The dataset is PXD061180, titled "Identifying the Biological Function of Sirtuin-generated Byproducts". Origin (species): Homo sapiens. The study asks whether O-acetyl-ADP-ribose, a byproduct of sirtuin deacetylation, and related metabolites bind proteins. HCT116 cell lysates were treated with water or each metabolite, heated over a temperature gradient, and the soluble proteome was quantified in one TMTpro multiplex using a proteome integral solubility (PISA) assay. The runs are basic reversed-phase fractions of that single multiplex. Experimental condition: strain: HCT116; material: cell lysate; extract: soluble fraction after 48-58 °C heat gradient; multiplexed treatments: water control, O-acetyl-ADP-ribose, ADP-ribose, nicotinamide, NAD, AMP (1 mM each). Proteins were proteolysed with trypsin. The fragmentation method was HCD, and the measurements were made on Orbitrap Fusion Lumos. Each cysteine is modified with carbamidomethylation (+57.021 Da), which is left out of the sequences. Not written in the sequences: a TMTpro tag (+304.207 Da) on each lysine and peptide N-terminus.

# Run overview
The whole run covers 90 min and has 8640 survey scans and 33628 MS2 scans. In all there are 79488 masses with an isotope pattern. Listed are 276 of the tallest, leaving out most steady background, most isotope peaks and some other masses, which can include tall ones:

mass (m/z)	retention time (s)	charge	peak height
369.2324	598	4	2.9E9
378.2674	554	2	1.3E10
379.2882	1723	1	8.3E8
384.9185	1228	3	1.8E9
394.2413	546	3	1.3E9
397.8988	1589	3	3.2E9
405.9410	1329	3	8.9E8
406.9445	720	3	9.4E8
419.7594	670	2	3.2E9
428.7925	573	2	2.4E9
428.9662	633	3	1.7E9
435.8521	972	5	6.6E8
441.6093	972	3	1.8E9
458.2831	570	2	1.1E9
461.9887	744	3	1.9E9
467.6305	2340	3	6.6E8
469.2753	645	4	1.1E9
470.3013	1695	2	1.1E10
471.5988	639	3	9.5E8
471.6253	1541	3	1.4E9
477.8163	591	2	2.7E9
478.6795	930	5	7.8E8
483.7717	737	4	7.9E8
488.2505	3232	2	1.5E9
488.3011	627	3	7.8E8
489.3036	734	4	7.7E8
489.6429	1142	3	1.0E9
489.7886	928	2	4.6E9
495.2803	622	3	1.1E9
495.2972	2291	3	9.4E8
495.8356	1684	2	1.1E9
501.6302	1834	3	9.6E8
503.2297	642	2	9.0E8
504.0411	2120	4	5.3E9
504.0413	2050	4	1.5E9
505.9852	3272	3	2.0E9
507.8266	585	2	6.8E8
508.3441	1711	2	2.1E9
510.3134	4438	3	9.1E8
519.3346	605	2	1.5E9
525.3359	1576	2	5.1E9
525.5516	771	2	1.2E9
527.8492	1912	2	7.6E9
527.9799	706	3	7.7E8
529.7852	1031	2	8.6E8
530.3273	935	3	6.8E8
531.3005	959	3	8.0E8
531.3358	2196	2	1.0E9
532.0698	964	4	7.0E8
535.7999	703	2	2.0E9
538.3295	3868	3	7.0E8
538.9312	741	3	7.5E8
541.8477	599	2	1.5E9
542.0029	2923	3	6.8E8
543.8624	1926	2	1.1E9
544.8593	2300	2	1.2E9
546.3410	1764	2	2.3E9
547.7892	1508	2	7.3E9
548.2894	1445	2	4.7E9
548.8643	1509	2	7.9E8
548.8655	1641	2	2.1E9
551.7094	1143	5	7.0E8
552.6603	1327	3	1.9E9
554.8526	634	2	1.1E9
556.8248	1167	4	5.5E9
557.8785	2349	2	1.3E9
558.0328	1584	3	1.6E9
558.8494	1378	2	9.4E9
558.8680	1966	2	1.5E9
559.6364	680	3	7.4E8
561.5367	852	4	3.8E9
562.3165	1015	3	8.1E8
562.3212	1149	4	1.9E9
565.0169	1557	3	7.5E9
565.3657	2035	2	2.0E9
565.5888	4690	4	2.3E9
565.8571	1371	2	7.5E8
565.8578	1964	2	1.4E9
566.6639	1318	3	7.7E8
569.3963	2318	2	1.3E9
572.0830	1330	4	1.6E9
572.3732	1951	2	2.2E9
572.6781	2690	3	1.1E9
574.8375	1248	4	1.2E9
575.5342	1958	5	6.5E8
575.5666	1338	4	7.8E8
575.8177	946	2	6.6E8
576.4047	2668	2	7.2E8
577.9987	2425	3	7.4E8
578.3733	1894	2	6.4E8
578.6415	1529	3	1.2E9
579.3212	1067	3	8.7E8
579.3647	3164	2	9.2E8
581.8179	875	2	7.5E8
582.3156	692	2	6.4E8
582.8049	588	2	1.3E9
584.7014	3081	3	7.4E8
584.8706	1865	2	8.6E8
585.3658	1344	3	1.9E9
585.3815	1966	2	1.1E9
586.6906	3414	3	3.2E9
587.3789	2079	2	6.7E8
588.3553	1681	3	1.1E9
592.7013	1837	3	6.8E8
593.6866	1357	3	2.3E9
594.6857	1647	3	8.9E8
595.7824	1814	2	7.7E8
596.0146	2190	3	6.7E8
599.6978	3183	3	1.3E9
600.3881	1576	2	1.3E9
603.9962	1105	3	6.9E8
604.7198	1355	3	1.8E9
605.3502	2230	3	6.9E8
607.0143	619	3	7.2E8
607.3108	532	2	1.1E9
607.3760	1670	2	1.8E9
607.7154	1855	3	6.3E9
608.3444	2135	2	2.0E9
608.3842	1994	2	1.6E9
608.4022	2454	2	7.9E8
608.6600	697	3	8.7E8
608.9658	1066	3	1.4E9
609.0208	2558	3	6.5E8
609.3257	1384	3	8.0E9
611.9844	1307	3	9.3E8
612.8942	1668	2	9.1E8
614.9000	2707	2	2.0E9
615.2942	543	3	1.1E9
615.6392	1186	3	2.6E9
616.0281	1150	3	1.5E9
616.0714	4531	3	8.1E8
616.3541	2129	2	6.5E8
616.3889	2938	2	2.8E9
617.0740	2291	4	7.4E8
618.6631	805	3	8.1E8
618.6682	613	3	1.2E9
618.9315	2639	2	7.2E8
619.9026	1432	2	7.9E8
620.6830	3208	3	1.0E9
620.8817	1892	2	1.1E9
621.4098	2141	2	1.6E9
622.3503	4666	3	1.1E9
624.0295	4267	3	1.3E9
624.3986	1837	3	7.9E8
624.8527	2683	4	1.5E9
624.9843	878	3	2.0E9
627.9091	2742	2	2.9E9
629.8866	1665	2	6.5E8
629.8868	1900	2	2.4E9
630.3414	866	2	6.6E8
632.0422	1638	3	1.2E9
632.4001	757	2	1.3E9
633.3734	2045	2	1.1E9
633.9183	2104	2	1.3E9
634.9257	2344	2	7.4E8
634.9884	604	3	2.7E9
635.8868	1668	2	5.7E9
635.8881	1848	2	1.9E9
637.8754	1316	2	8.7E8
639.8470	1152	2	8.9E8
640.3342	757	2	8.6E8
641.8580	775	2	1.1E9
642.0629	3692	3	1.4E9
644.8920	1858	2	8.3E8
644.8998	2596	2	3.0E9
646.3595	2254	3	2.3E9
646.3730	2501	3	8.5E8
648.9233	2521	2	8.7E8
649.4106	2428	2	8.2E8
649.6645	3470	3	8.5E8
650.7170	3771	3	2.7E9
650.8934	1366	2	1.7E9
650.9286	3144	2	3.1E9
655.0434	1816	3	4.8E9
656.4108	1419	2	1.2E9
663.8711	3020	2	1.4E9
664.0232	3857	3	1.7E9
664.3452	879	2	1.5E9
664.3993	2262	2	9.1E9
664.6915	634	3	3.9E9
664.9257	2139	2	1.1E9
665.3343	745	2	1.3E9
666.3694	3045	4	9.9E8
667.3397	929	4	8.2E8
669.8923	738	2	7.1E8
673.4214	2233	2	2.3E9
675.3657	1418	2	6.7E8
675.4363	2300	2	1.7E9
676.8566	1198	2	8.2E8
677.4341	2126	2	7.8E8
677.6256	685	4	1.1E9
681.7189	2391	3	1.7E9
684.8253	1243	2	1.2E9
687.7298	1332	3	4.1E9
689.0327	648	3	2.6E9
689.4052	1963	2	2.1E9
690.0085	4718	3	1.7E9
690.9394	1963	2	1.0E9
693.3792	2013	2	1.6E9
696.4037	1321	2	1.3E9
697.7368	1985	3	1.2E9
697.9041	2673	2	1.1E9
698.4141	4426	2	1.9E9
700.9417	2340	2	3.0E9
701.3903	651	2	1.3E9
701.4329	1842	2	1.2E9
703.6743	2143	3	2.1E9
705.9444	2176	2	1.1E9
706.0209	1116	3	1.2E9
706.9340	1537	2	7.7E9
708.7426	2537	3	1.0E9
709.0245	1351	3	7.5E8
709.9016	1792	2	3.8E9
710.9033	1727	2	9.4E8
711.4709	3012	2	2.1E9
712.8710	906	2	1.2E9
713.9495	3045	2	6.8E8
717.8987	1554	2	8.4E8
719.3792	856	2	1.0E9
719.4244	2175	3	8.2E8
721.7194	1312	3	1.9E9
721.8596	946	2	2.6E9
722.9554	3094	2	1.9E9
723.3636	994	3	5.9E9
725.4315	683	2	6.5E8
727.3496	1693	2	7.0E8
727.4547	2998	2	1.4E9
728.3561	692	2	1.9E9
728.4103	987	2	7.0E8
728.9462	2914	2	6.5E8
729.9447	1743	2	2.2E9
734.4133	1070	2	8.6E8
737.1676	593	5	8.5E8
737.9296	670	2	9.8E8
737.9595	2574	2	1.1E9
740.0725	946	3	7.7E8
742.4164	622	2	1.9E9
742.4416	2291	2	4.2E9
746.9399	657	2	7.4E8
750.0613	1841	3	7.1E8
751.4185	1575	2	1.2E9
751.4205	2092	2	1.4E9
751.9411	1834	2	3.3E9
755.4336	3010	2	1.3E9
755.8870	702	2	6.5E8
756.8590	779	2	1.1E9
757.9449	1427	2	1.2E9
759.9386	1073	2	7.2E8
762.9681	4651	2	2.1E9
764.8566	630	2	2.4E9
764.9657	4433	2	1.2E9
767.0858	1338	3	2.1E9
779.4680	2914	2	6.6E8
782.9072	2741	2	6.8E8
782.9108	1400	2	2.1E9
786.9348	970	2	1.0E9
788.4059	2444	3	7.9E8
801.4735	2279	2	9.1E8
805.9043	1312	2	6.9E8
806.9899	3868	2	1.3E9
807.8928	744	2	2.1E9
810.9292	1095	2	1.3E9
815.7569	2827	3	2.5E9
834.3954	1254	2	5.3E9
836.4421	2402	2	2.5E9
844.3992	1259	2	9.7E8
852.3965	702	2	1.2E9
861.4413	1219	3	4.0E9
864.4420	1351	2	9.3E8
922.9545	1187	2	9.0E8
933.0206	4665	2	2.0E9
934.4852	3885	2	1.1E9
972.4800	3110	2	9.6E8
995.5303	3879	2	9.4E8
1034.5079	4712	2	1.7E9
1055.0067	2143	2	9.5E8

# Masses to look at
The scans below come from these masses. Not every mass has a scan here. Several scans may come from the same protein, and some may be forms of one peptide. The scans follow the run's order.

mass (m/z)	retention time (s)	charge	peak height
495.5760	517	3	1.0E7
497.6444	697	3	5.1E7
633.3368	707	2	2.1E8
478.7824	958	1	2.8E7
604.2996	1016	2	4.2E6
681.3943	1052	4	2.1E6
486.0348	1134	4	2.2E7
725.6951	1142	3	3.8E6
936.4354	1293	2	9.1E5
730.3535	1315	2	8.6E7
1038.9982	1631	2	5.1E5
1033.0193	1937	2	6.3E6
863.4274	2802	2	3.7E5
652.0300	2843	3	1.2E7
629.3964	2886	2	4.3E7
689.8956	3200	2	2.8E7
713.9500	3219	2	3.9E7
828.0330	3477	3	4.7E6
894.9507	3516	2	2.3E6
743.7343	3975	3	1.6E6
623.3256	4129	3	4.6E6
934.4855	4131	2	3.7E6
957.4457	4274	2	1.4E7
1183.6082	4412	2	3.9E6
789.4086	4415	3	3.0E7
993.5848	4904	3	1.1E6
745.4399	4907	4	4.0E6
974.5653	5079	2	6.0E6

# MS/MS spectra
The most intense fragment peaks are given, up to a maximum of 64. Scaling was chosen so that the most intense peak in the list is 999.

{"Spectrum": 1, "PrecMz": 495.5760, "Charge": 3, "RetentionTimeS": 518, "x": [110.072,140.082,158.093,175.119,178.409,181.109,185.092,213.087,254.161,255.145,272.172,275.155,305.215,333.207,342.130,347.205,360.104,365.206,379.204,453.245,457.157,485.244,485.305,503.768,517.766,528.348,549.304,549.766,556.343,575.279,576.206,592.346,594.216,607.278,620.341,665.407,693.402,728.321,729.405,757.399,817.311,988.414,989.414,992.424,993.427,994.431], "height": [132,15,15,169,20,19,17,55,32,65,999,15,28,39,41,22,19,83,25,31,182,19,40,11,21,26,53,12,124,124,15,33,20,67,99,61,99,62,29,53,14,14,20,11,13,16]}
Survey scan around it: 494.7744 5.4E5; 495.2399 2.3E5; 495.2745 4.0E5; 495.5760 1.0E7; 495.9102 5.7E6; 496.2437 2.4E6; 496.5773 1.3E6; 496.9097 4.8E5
Sequence: PM[+15.9949]AHPDEDPR
Match probability: 98%
Annotated peaks:
imm H	110.072
y1-NH3	158.093
y1	175.119
internal PD-CO	185.092
internal PD	213.087
y2-H2O	254.161
y2-NH3	255.145
y2	272.172
intact tag	305.215
internal PDE	342.130
internal DED	360.104
b4^2	379.204
internal PDED	457.157
b6^2	485.244
b2-CH4SO	485.305
b2	549.304
b7^2	549.766
b3-CH4SO	556.343
a3	592.346
b8^2	607.278
b3	620.341
b4-CH4SO	693.402
y6	728.321
a4	729.405
b4	757.399

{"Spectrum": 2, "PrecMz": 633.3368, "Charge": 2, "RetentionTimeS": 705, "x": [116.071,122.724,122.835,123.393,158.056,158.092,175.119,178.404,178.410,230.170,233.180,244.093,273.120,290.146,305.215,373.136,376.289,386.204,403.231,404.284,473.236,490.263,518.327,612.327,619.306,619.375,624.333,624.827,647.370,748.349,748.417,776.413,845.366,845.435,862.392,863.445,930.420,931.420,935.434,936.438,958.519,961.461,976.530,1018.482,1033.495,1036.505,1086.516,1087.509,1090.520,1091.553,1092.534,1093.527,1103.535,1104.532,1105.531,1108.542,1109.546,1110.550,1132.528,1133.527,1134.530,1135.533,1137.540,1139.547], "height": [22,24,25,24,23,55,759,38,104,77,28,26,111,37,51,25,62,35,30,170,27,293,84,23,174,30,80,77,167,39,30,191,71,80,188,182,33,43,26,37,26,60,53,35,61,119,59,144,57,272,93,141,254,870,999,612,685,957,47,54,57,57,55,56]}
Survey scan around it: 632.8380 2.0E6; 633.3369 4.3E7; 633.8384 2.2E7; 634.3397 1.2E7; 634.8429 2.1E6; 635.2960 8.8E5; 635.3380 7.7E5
Sequence: VNEESLDR
Match probability: 99%
Annotated peaks:
y1-NH3	158.092
y1	175.119
y2-NH3	273.120
y2	290.146
intact tag	305.215
internal NEE	373.136
a1	376.289
y3-NH3	386.204
y3	403.231
b1	404.284
y4-NH3	473.236
y4	490.263
b2	518.327
y5	619.306
a3	619.375
prec-H2O^2	624.333
prec-NH3^2	624.827
b3	647.370
y6	748.349
a4	748.417
b4	776.413
y7-NH3	845.366
b5-H2O	845.435
y7	862.392
b5	863.445
b6-H2O	958.519
b6	976.530
b7	1091.553

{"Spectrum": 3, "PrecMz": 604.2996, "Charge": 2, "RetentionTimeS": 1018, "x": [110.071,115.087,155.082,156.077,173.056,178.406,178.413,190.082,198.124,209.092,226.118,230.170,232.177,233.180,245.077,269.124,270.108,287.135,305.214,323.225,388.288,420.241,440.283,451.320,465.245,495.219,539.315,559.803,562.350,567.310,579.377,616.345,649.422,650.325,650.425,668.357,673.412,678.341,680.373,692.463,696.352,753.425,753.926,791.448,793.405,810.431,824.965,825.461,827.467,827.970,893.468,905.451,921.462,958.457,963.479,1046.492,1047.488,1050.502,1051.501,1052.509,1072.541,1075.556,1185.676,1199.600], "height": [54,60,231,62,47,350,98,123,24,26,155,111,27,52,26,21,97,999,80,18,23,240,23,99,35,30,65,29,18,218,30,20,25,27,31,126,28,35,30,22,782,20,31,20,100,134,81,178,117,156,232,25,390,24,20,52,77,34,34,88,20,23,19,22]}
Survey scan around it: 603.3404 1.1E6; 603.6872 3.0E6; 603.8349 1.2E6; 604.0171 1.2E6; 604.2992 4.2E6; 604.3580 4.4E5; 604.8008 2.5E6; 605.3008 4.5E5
Sequence: DFEPQPGN
Match probability: 99%
Annotated peaks:
internal PG	155.082
y2-NH3	173.056
y2	190.082
internal PQ-CO	198.124
internal PQ	226.118
y3-H2O	269.124
y3-NH3	270.108
y3	287.135
intact tag	305.214
b1	420.241
y5-NH3	495.219
a2	539.315
b2	567.310
a3	668.357
b3-H2O	678.341
b3	696.352
b4	793.405
a5	893.468
b5	921.462

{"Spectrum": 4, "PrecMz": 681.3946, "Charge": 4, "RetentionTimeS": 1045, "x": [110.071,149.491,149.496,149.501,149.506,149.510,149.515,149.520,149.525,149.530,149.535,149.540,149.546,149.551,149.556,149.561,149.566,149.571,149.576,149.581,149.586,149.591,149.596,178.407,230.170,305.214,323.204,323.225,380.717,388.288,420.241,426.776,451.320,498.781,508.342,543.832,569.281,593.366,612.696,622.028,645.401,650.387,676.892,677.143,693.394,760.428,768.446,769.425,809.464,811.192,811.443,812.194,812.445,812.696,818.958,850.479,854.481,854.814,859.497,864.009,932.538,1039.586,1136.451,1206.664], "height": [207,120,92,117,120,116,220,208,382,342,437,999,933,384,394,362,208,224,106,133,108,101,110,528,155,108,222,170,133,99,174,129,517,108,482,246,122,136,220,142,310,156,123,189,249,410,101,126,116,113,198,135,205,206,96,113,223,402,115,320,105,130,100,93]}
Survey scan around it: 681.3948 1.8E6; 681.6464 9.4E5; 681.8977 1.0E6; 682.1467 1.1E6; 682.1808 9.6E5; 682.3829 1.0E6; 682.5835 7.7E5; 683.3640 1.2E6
Sequence: DKPHVNVGTIGHVDHGK
Match probability: 99%
Annotated peaks:
imm H	110.071
intact tag	305.214
y3^2	323.204
y4^2	380.717
b1	420.241
b2^2	426.776
y1	451.320
y6^2	498.781
y2	508.342
b4^2	543.832
b5^2	593.366
b12^3	622.028
y3	645.401
b6^2	650.387
prec-H2O^4	676.892
prec-NH3^4	677.143
b14^3	693.394
y4	760.428
y16^3	768.446
y12^2	769.425
y13^2	818.958
y5	859.497
b11^2	864.009
b12^2	932.538
b14^2	1039.586

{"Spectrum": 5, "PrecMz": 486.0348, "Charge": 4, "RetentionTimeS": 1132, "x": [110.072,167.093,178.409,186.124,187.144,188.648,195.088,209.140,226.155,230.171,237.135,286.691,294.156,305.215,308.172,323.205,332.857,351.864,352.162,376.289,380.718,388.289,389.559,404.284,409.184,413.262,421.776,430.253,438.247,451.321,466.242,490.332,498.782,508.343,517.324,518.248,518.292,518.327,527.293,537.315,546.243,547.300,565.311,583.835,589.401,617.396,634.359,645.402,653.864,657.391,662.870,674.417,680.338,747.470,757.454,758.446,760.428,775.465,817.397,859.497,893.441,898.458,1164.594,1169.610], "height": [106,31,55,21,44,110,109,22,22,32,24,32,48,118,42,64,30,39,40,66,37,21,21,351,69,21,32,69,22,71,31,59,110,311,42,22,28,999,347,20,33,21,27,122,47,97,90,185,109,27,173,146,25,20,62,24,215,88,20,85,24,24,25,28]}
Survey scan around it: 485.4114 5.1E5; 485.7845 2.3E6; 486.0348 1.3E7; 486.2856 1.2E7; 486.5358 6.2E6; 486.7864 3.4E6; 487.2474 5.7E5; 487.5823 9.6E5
Against scan 4, this peptide measures about 781.44 Da lighter. Recurring here: that scan's y1, y2, y3, y3^2, y4, y4^2, y5 and y6^2.
Sequence: VNVGTIGHVDHGK
Match probability: 99%
Annotated peaks:
imm H	110.072
internal GH-CO	167.093
internal GH	195.088
internal HV-CO	209.140
internal HV	237.135
internal GHV	294.156
intact tag	305.215
internal IGH	308.172
y3^2	323.205
y6^3	332.857
y7^3	351.864
internal HVD	352.162
a1	376.289
y4^2	380.718
y8^3	389.559
b1	404.284
internal GHVD	409.184
y5^2	430.253
y1	451.321
a2	490.332
y6^2	498.782
y2	508.343
y7-H2O^2	518.292
b2	518.327
y7^2	527.293
y8^2	583.835
a3	589.401
b3	617.396
y9^2	634.359
y3	645.402
y10-H2O^2	653.864
b4-NH3	657.391
y10^2	662.870
b4	674.417
a5	747.470
b5-H2O	757.454
y4	760.428
b5	775.465
y5	859.497

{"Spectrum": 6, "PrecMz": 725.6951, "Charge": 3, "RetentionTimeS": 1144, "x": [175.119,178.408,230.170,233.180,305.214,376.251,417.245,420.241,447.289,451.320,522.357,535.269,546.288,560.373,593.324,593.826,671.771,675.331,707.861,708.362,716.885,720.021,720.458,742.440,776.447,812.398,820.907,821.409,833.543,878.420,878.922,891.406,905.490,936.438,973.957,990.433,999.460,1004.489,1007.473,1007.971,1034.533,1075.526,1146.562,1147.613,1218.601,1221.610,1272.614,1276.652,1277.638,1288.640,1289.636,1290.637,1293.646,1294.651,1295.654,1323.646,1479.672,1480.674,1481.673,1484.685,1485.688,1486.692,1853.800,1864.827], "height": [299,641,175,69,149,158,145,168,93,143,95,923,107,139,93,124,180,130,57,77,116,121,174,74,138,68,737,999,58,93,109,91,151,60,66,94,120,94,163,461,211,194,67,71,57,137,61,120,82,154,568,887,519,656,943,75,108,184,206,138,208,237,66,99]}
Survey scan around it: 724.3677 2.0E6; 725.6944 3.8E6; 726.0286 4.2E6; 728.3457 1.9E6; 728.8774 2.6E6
Sequence: DDPENDNSELPTAK plus a sodium ion in place of a proton (+21.982 Da), site not determined
Match probability: 90%
Annotated peaks:
intact tag	305.214
b1	420.241
y1	451.320
y2	522.357
b2	535.269
y8^2	593.324
y8^2 13C	593.826
y10^2	707.861
y10^2 13C	708.362
prec-NH3^3	720.021
y4	720.458
y12-NH3^2	812.398
y12^2	820.907
y12^2 13C	821.409
y5	833.543
y13^2	878.420
y13^2 13C	878.922
b6	990.433

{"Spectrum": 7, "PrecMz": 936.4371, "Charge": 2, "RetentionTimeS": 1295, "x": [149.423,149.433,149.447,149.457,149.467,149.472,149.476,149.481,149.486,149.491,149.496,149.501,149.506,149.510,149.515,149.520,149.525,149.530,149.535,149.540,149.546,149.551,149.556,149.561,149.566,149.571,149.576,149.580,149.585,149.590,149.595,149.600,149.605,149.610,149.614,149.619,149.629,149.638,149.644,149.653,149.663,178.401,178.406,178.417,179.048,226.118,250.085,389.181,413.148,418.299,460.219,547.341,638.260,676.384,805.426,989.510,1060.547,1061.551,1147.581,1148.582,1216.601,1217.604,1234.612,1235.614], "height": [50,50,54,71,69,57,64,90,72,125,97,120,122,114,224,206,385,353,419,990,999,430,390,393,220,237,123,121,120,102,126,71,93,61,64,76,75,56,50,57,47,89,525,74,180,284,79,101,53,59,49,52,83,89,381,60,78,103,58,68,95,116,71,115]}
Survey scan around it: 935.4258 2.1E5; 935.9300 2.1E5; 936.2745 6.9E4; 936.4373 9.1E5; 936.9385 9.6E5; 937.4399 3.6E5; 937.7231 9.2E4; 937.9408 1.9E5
Sequence: LEEEPSASSPQYAC
Match probability: 90%
Annotated peaks:
y1	179.048
y2	250.085
y3	413.148
b1	418.299
b2	547.341
y5	638.260
b3	676.384
b4	805.426
b6	989.510
b7	1060.547
b7 13C	1061.551
b8	1147.581
b8 13C	1148.582
b9-H2O	1216.601
b9-H2O 13C	1217.604
b9	1234.612

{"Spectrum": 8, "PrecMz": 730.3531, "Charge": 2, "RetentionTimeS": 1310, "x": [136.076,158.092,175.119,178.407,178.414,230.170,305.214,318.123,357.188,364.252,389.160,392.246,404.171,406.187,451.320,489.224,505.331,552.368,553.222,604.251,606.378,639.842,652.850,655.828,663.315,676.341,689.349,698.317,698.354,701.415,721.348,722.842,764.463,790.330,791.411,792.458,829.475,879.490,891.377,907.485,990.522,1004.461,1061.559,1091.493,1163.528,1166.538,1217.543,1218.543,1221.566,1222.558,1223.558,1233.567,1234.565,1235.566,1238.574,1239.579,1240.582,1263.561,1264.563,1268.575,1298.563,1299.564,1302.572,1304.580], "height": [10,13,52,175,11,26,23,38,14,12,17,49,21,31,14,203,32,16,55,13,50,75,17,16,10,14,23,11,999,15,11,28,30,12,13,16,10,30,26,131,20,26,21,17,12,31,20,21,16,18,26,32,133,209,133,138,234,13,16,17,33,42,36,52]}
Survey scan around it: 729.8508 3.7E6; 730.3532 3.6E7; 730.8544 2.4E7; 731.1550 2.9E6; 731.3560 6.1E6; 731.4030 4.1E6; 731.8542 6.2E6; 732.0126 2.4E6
Sequence: SLTWDM[+15.9949]ACR
Match probability: 90%
Annotated peaks:
y1-NH3	158.092
y1	175.119
intact tag	305.214
y2-NH3	318.123
a1	364.252
y3-NH3	389.160
b1	392.246
y3	406.187
y4-CH4SO	489.224
b2	505.331
y4	553.222
y5-CH4SO	604.251
b3	606.378
prec-CH4SO^2	698.354
prec-H2O^2	721.348
a4	764.463
y6-CH4SO	790.330
b4	792.458
a5	879.490
y7-CH4SO	891.377
b5	907.485
b6-CH4SO	990.522
y8-CH4SO	1004.461
b7-CH4SO	1061.559

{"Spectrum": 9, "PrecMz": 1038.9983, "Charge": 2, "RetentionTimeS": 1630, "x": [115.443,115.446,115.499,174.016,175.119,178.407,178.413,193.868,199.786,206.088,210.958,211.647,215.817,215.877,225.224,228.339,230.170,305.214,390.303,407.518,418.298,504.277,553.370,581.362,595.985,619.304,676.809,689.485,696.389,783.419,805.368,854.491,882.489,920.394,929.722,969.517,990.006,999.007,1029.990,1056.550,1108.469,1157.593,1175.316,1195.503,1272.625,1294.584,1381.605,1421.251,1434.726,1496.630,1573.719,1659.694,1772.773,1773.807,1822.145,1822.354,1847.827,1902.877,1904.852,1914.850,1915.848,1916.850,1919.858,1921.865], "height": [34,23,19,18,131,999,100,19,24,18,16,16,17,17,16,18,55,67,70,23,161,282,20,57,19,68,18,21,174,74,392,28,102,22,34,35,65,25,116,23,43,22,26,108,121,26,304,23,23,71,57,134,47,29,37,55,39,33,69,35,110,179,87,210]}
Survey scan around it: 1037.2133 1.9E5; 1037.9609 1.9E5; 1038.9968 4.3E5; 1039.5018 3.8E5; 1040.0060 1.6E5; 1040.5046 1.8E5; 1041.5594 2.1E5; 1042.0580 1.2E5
Sequence: LYDSVSSTDGEDSLER
Match probability: 99%
Annotated peaks:
y1	175.119
intact tag	305.214
a1	390.303
b1	418.298
y4	504.277
a2	553.370
b2	581.362
y5	619.304
b3	696.389
b4	783.419
y7	805.368
a5	854.491
b5	882.489
y8	920.394
b6	969.517
prec-H2O^2	1029.990
b7	1056.550
y10	1108.469
b8	1157.593
y11	1195.503
b9	1272.625
y12	1294.584
y13	1381.605
y14	1496.630
b12	1573.719
y15	1659.694
b15	1902.877

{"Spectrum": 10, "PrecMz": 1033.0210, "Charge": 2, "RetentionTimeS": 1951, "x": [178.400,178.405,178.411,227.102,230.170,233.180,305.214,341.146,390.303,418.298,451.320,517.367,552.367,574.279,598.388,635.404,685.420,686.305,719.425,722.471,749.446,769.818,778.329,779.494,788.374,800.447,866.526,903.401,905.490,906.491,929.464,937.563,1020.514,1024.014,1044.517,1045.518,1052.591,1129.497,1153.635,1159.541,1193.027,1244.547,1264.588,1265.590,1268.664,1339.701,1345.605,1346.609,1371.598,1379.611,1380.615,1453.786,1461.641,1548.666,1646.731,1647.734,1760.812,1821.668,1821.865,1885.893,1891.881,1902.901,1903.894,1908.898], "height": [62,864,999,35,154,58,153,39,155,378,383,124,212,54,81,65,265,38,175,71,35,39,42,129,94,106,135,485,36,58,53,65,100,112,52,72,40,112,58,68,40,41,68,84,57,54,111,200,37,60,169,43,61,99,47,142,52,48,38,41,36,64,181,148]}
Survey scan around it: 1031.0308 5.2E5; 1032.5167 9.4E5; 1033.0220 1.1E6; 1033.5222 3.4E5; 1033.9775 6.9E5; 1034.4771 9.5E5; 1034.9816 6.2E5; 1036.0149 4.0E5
Sequence: IVSDGEDEDDSFK with an M+1 precursor
Match probability: 99%
Annotated peaks:
intact tag	305.214
a1	390.303
b1	418.298
y1	451.320
b2	517.367
y2	598.388
y3	685.420
b4	719.425
y4	800.447
b6	905.490
b6 13C	906.491
b7	1020.514
y6	1044.517
y6 13C	1045.518
y7	1159.541
b9	1264.588
b9 13C	1265.590
y9	1345.605
y9 13C	1346.609
b10	1379.611
b10 13C	1380.615
y12	1646.731
y12 13C	1647.734

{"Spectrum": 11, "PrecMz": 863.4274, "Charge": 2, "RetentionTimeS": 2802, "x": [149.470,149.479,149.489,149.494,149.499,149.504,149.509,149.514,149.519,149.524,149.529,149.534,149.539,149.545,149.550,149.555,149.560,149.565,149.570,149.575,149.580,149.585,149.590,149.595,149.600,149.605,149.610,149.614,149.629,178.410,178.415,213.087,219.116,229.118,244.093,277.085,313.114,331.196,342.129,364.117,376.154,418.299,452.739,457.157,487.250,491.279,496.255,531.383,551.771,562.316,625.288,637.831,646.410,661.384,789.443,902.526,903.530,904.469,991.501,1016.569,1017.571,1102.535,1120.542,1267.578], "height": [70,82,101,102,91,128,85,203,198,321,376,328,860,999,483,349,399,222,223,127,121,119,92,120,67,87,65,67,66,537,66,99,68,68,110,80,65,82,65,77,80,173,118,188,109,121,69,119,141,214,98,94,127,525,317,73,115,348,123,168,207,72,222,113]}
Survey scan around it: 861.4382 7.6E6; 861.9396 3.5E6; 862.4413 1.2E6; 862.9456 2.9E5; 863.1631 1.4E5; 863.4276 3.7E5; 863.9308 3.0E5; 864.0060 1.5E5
Sequence: ADAVQDSEM[+15.9949]VELV
Match probability: 99%
Annotated peaks:
b2	491.279
b3	562.316
b4	661.384
b5	789.443
b6	904.469
b7	991.501
b8-H2O	1102.535
b8	1120.542
b9	1267.578

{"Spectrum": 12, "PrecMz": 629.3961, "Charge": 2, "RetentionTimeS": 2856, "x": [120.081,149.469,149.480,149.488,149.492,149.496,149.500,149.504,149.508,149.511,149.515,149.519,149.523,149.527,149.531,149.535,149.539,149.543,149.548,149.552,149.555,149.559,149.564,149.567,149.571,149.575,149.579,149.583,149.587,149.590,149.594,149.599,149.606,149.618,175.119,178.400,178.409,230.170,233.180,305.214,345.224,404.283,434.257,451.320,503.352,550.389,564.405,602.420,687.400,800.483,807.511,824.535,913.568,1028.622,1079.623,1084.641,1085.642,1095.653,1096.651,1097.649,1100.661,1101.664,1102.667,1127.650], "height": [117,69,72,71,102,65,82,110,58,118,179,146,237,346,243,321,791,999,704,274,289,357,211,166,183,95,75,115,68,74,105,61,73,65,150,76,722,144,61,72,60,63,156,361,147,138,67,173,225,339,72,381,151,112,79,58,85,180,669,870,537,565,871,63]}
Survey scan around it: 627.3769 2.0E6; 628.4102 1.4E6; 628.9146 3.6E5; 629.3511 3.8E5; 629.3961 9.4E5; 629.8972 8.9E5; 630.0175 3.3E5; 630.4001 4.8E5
Sequence: EGPVLILGR
Match probability: 90%
Annotated peaks:
y1	175.119
intact tag	305.214
y3	345.224
b1	434.257
b4	687.400
b5	800.483
y8-NH3	807.511
y8	824.535
b6	913.568

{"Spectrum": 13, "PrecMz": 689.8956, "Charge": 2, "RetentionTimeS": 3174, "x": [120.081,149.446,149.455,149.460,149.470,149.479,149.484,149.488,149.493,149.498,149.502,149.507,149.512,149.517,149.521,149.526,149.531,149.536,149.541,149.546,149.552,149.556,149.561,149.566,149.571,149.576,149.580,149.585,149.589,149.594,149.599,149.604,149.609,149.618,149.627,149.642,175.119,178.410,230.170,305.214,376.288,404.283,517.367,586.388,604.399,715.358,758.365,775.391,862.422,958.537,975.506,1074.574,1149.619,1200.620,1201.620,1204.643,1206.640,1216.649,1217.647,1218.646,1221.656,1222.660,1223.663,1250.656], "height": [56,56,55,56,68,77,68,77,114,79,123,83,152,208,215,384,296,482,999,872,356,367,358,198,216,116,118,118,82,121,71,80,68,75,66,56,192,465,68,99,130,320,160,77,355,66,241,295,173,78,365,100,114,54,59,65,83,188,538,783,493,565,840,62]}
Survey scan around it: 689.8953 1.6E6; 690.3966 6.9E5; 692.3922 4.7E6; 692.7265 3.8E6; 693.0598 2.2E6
Sequence: VLSPPCFVR
Match probability: 99%
Annotated peaks:
imm F	120.081
y1	175.119
intact tag	305.214
a1	376.288
b1	404.283
b2	517.367
b3-H2O	586.388
b3	604.399
y6-NH3	758.365
y6	775.391
y7	862.422
b6	958.537
y8	975.506

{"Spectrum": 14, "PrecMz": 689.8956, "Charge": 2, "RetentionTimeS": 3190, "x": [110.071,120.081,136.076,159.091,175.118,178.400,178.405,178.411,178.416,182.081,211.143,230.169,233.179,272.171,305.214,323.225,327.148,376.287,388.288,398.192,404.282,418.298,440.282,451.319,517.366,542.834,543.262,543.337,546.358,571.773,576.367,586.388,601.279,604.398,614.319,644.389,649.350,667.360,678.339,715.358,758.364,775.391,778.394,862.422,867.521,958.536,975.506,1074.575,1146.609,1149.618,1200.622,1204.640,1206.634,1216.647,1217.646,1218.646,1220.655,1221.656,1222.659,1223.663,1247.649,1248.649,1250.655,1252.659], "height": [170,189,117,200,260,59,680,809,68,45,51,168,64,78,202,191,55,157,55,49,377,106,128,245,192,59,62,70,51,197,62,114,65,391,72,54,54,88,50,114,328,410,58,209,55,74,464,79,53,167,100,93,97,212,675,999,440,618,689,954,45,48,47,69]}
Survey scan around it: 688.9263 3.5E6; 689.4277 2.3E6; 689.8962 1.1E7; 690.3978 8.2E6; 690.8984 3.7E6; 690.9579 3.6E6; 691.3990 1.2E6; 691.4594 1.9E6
Same precursor as scan 13 and at about the same time. Recurring here: scan 13's b1, b2, b3, b6, y1, y6, y7 and y8.
Sequence: VLSPPCFVR
Match probability: 99%
Annotated peaks:
imm F	120.081
y1	175.118
intact tag	305.214
a1	376.287
b1	404.282
b2	517.366
b3-H2O	586.388
internal PPCFV	601.279
b3	604.398
y5	678.339
y6-NH3	758.364
y6	775.391
y7	862.422
b6	958.536
y8	975.506

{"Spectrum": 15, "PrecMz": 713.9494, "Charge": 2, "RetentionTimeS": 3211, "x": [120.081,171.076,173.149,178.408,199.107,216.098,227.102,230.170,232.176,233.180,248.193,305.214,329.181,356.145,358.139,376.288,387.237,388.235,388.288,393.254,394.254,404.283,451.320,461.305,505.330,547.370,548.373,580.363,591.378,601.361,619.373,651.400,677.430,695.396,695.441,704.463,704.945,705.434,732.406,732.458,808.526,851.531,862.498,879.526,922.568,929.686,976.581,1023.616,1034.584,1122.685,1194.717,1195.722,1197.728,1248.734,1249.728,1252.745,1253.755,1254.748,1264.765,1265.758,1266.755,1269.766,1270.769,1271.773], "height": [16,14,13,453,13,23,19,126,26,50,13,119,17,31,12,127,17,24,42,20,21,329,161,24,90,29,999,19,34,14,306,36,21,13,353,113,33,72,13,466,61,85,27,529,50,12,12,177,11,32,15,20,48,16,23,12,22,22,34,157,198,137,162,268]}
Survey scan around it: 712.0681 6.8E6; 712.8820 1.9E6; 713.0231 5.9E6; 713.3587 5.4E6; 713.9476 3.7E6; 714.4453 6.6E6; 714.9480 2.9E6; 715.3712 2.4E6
Sequence: VTNIFPK
Match probability: 99%
Annotated peaks:
imm F	120.081
internal TN	216.098
intact tag	305.214
internal TNI	329.181
a1	376.288
b1	404.283
y1	451.320
b2	505.330
y2	548.373
a3	591.378
b3-H2O	601.361
b3	619.373
y3-H2O	677.430
y3	695.441
a4	704.463
prec-H2O^2	704.945
prec-NH3^2	705.434
b4	732.458
y4	808.526
a5	851.531
b5-NH3	862.498
b5	879.526
y5	922.568
b6	976.581
y6	1023.616

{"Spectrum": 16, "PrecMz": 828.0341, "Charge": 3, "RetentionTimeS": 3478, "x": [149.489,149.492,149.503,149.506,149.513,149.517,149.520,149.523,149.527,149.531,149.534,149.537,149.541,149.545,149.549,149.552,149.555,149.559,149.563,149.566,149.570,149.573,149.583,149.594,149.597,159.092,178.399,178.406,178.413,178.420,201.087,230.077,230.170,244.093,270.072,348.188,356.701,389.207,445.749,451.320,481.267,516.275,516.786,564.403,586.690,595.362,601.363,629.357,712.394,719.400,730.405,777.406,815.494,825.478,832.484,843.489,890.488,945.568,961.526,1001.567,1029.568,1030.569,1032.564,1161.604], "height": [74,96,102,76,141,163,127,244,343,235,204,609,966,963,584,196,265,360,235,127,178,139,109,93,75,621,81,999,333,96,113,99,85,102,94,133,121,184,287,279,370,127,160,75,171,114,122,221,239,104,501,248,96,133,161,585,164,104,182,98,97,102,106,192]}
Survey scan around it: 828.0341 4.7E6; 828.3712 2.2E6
Sequence: none found

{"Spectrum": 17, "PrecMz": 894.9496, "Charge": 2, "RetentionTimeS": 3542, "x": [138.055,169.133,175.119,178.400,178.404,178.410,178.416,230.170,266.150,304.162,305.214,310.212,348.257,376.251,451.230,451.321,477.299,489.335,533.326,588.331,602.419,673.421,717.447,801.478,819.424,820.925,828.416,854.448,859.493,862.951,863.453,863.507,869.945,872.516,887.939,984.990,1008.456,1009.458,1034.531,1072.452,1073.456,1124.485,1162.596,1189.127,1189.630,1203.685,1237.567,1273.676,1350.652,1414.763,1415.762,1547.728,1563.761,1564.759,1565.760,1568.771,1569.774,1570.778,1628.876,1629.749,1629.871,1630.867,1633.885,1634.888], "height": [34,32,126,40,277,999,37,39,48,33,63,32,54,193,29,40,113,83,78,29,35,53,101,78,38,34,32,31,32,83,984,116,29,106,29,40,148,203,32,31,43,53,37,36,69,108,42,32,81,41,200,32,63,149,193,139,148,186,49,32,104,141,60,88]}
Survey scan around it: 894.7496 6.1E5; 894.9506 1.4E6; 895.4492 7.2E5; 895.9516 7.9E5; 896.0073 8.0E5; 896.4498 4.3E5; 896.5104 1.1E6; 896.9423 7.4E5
Sequence: ALLDGM[+15.9949]GSCLFER
Match probability: 90%
Annotated peaks:
y1	175.119
y2	304.162
intact tag	305.214
a1	348.257
b1	376.251
y3	451.230
b2	489.335
b3	602.419
b4	717.447
prec-CH4SO^2	862.951
y9-CH4SO	1008.456
y9	1072.452

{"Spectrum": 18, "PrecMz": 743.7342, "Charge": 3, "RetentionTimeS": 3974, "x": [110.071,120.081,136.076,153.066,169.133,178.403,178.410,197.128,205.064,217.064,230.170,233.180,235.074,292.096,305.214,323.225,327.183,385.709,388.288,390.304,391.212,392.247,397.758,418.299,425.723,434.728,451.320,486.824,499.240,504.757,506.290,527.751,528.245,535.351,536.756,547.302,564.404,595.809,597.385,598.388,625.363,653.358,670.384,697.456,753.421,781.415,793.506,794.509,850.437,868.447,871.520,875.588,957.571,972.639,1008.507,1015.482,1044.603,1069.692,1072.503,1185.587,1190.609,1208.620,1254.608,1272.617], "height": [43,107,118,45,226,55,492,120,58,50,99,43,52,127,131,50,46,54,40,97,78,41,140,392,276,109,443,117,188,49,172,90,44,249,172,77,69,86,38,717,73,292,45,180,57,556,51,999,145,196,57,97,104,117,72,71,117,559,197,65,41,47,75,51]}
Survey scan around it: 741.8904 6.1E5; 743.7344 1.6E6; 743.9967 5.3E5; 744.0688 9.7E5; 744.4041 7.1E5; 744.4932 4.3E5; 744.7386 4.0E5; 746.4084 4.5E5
Sequence: SGGFQSM[+15.9949]GLSYPVFK
Match probability: 99%
Annotated peaks:
imm F	120.081
imm Y	136.076
internal PV-CO	169.133
internal PV	197.128
internal M[+15.9949]G	205.064
internal SM[+15.9949]-H2O	217.064
internal SM[+15.9949]	235.074
internal SM[+15.9949]G	292.096
intact tag	305.214
b1	392.247
y4^2	397.758
y1	451.320
b3	506.290
y2	598.388
a4	625.363
b4	653.358
y3	697.456
a5	753.421
b5	781.415
y4	794.509
b6-H2O	850.437
b6	868.447
y5	957.571
b8-CH4SO	1008.507
b7	1015.482
y6	1044.603
b8	1072.503
b9	1185.587
b10-CH4SO	1208.620
b10-H2O	1254.608
b10	1272.617

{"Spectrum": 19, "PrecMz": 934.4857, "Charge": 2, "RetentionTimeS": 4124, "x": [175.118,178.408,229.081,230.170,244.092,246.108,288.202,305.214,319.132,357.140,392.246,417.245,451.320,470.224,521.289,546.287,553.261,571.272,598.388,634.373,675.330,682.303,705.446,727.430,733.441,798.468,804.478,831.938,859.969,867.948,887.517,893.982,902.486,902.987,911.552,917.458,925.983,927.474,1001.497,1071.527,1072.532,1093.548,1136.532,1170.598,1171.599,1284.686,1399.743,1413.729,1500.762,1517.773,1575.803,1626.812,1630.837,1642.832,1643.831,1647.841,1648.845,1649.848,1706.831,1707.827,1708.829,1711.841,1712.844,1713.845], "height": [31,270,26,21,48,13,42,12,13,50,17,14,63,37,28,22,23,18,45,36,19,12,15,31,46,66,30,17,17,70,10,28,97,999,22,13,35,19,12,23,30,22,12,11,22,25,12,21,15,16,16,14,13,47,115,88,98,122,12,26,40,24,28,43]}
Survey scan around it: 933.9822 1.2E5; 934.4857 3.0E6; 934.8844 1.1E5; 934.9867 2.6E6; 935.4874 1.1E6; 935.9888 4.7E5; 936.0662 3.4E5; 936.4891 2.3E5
Sequence: SELVAM[+15.9949]LEEEELR
Match probability: 90%
Annotated peaks:
y1	175.118
y2	288.202
intact tag	305.214
b1	392.246
y3	417.245
b2	521.289
y4	546.287
b3	634.373
y5	675.330
a4	705.446
b4	733.441
b5	804.478
b6-CH4SO	887.517
prec-CH4SO^2	902.486
y7	917.458
y9-CH4SO	1071.527
y9-CH4SO 13C	1072.532
y10-CH4SO	1170.598

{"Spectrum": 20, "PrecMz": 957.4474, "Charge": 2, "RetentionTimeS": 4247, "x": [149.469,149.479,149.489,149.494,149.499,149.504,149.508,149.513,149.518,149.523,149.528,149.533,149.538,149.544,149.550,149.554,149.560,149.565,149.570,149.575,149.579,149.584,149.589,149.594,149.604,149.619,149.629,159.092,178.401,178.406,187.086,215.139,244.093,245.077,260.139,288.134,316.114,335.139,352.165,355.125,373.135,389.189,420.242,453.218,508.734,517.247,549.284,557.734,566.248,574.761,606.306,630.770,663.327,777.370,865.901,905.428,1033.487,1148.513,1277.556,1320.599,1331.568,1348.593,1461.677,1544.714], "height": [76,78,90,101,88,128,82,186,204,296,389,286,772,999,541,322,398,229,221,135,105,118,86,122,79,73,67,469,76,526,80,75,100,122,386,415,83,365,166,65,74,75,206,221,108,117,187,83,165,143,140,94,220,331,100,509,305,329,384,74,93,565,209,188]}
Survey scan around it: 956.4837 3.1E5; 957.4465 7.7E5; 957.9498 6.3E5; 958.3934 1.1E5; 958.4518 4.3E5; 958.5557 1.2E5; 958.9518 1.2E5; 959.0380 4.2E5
Sequence: DEGGNQQDEAITWF
Match probability: 99%
Annotated peaks:
imm W	159.092
internal EGG	244.093
internal DEA	316.114
y2	352.165
internal QDE-H2O	355.125
internal QDE	373.135
b1	420.242
y3	453.218
b2	549.284
b3	606.306
b4	663.327
b5	777.370
b6	905.428
b7	1033.487
b8	1148.513
b9	1277.556
a10	1320.599
b10-NH3	1331.568
b10	1348.593
b11	1461.677
b12-H2O	1544.714

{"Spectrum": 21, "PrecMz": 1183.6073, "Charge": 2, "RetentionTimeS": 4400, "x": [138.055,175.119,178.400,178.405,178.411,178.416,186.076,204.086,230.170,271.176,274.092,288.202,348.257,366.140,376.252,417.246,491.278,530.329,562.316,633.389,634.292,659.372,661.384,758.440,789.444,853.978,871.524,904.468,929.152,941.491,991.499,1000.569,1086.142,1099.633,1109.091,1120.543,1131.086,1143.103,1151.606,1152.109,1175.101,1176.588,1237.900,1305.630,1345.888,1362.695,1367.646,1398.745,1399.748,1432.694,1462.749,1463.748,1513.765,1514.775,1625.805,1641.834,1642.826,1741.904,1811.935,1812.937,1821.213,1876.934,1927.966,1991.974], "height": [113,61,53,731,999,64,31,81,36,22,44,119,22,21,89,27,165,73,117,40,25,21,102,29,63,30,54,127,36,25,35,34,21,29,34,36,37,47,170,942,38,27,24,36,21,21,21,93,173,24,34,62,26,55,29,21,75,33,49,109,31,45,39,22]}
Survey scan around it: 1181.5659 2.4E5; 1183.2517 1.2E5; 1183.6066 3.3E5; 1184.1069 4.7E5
Relative to scan 11, the neutral mass is about 640.36 Da heavier. Shared peaks include that scan's b2, b3, b4, b5, b6, b7 and b8.
Sequence: ADAVQDSEM[+15.9949]VELVELEIR
Match probability: 99%
Annotated peaks:
y1	175.119
y2-NH3	271.176
y2	288.202
a1	348.257
b1	376.252
y3	417.246
b2	491.278
y4	530.329
b3	562.316
a4	633.389
y5	659.372
b4	661.384
y6	758.440
b5	789.444
y7	871.524
b6	904.468
b7	991.499
y8	1000.569
y9	1099.633
b8	1120.543
prec-CH4SO^2	1151.606
prec-NH3^2	1175.101
y12-CH4SO	1398.745
y12	1462.749
y13-CH4SO	1513.765
y14-CH4SO	1641.834
y16-CH4SO	1811.935

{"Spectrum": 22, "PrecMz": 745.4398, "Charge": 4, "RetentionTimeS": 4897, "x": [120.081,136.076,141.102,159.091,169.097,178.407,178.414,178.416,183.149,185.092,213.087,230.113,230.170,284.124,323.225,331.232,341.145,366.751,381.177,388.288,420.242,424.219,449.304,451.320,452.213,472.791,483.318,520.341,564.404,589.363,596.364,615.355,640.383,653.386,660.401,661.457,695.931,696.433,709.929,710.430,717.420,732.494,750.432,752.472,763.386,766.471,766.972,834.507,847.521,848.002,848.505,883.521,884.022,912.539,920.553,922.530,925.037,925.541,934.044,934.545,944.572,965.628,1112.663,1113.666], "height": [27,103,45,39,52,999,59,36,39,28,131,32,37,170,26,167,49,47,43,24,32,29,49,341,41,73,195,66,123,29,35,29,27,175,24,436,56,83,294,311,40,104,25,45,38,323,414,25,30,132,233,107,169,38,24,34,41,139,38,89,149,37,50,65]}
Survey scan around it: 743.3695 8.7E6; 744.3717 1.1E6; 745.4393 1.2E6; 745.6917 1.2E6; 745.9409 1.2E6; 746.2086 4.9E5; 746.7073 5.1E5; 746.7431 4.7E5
Sequence: DLKPENLLYATPAPDAPLK
Match probability: 99%
Annotated peaks:
imm Y	136.076
internal PA-CO	141.102
internal PA	169.097
internal PD-CO	185.092
internal PD	213.087
internal APD	284.124
y3^2	331.232
internal PEN	341.145
y4^2	366.751
internal PAPD	381.177
b1	420.242
y1	451.320
internal PAPDA	452.213
y6^2	472.791
b3^2	483.318
y2	564.404
b5^2	596.364
b6^2	653.386
y3	661.457
b7^2	709.929
b7^2 13C	710.430
y4	732.494
b8^2	766.471
b8^2 13C	766.972
y5	847.521
b9^2	848.002
b9^2 13C	848.505
b10^2	883.521
b10^2 13C	884.022
b11-H2O^2	925.037
b11^2	934.044
y6	944.572
b3	965.628
y8	1112.663
y8 13C	1113.666

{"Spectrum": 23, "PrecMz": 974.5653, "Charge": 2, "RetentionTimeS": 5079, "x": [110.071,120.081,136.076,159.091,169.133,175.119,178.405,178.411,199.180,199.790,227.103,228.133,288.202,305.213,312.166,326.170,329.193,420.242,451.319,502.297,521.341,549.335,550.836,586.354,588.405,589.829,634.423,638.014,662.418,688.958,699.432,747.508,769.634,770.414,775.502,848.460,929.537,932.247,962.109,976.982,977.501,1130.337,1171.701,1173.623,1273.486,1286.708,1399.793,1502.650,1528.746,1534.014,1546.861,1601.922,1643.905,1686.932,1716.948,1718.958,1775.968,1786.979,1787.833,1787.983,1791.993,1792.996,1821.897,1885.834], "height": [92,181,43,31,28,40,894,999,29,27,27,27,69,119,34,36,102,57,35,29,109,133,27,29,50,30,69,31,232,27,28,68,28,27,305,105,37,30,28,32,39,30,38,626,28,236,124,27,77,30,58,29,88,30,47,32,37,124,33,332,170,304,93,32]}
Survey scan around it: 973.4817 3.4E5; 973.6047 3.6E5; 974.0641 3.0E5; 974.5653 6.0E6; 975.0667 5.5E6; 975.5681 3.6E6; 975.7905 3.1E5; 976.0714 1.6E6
Sequence: PFLLPVEAVYSVPGR
Match probability: 99%
Annotated peaks:
imm F	120.081
imm Y	136.076
y1	175.119
intact tag	305.213
y3-NH3	312.166
internal PVE	326.170
y3	329.193
a2	521.341
b2	549.335
a3	634.423
b3	662.418
a4	747.508
b4	775.502
y8	848.460
y9	977.501
b8	1171.701
y11	1173.623
y12	1286.708
y13	1399.793
y14	1546.861
b12-H2O	1601.922

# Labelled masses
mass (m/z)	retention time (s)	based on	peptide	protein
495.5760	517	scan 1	PM[+15.9949]AHPDEDPR	ABRAXAS2
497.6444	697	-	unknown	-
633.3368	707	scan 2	VNEESLDR	ABRAXAS2
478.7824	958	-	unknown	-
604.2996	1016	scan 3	DFEPQPGN	USP7
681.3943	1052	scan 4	DKPHVNVGTIGHVDHGK	TUFM
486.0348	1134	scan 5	VNVGTIGHVDHGK	TUFM
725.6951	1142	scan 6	DDPENDNSELPTAK, carrying a sodium ion in place of a proton (+21.982 Da) at an undetermined site	USP7
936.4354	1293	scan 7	LEEEPSASSPQYAC	ERCC6L
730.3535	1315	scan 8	SLTWDM[+15.9949]ACR	TUFM
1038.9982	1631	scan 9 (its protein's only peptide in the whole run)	LYDSVSSTDGEDSLER	PPP1R9A (rests on one peptide)
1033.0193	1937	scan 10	IVSDGEDEDDSFK with an M+1 precursor	ERCC6L
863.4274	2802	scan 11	ADAVQDSEM[+15.9949]VELV	TUFM
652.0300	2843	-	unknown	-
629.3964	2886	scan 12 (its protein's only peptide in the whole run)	EGPVLILGR	PAM (rests on one peptide)
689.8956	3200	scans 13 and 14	VLSPPCFVR	USP7
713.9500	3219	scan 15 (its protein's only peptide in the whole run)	VTNIFPK	STT3B (rests on one peptide)
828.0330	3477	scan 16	unknown	-
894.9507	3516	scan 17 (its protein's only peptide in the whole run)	ALLDGM[+15.9949]GSCLFER	ADAM15 (rests on one peptide)
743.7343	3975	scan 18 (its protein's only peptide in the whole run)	SGGFQSM[+15.9949]GLSYPVFK	DDX54 (rests on one peptide)
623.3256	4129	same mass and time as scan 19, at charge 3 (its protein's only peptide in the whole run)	SELVAM[+15.9949]LEEEELR	ARL1 (rests on one peptide)
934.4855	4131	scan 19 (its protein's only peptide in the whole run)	SELVAM[+15.9949]LEEEELR	ARL1 (rests on one peptide)
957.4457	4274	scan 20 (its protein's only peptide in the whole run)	DEGGNQQDEAITWF	JMJD6 (rests on one peptide)
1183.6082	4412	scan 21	ADAVQDSEM[+15.9949]VELVELEIR	TUFM
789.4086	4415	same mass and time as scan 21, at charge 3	ADAVQDSEM[+15.9949]VELVELEIR	TUFM
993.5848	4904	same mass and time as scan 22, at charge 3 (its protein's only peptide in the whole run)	DLKPENLLYATPAPDAPLK	CAMK4 (rests on one peptide)
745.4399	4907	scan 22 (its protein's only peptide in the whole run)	DLKPENLLYATPAPDAPLK	CAMK4 (rests on one peptide)
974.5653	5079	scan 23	PFLLPVEAVYSVPGR	TUFM

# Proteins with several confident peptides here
- Scans 1 and 2: 2 peptides of BRISC complex subunit Abraxas 2 (ABRAXAS2, Q15018). These scans cover residues 75-82 and 399-408 of its 415 residues.
- Scans 3, 6, 13 and 14: 3 peptides of Ubiquitin carboxyl-terminal hydrolase 7 (USP7, Q93009). These scans cover residues 85-93, 771-784 and 1062-1069 of its 1102 residues.
- Scans 4, 5, 8, 11, 21 and 23: 6 peptides of Elongation factor Tu, mitochondrial (TUFM, P49411). These scans cover residues 57-73, 186-203, 260-274 and 383-391 of its 455 residues.
- Scans 7 and 10: 2 peptides of DNA excision repair protein ERCC-6-like (ERCC6L, Q2NKX8). These scans cover residues 938-951 and 1026-1038 of its 1250 residues.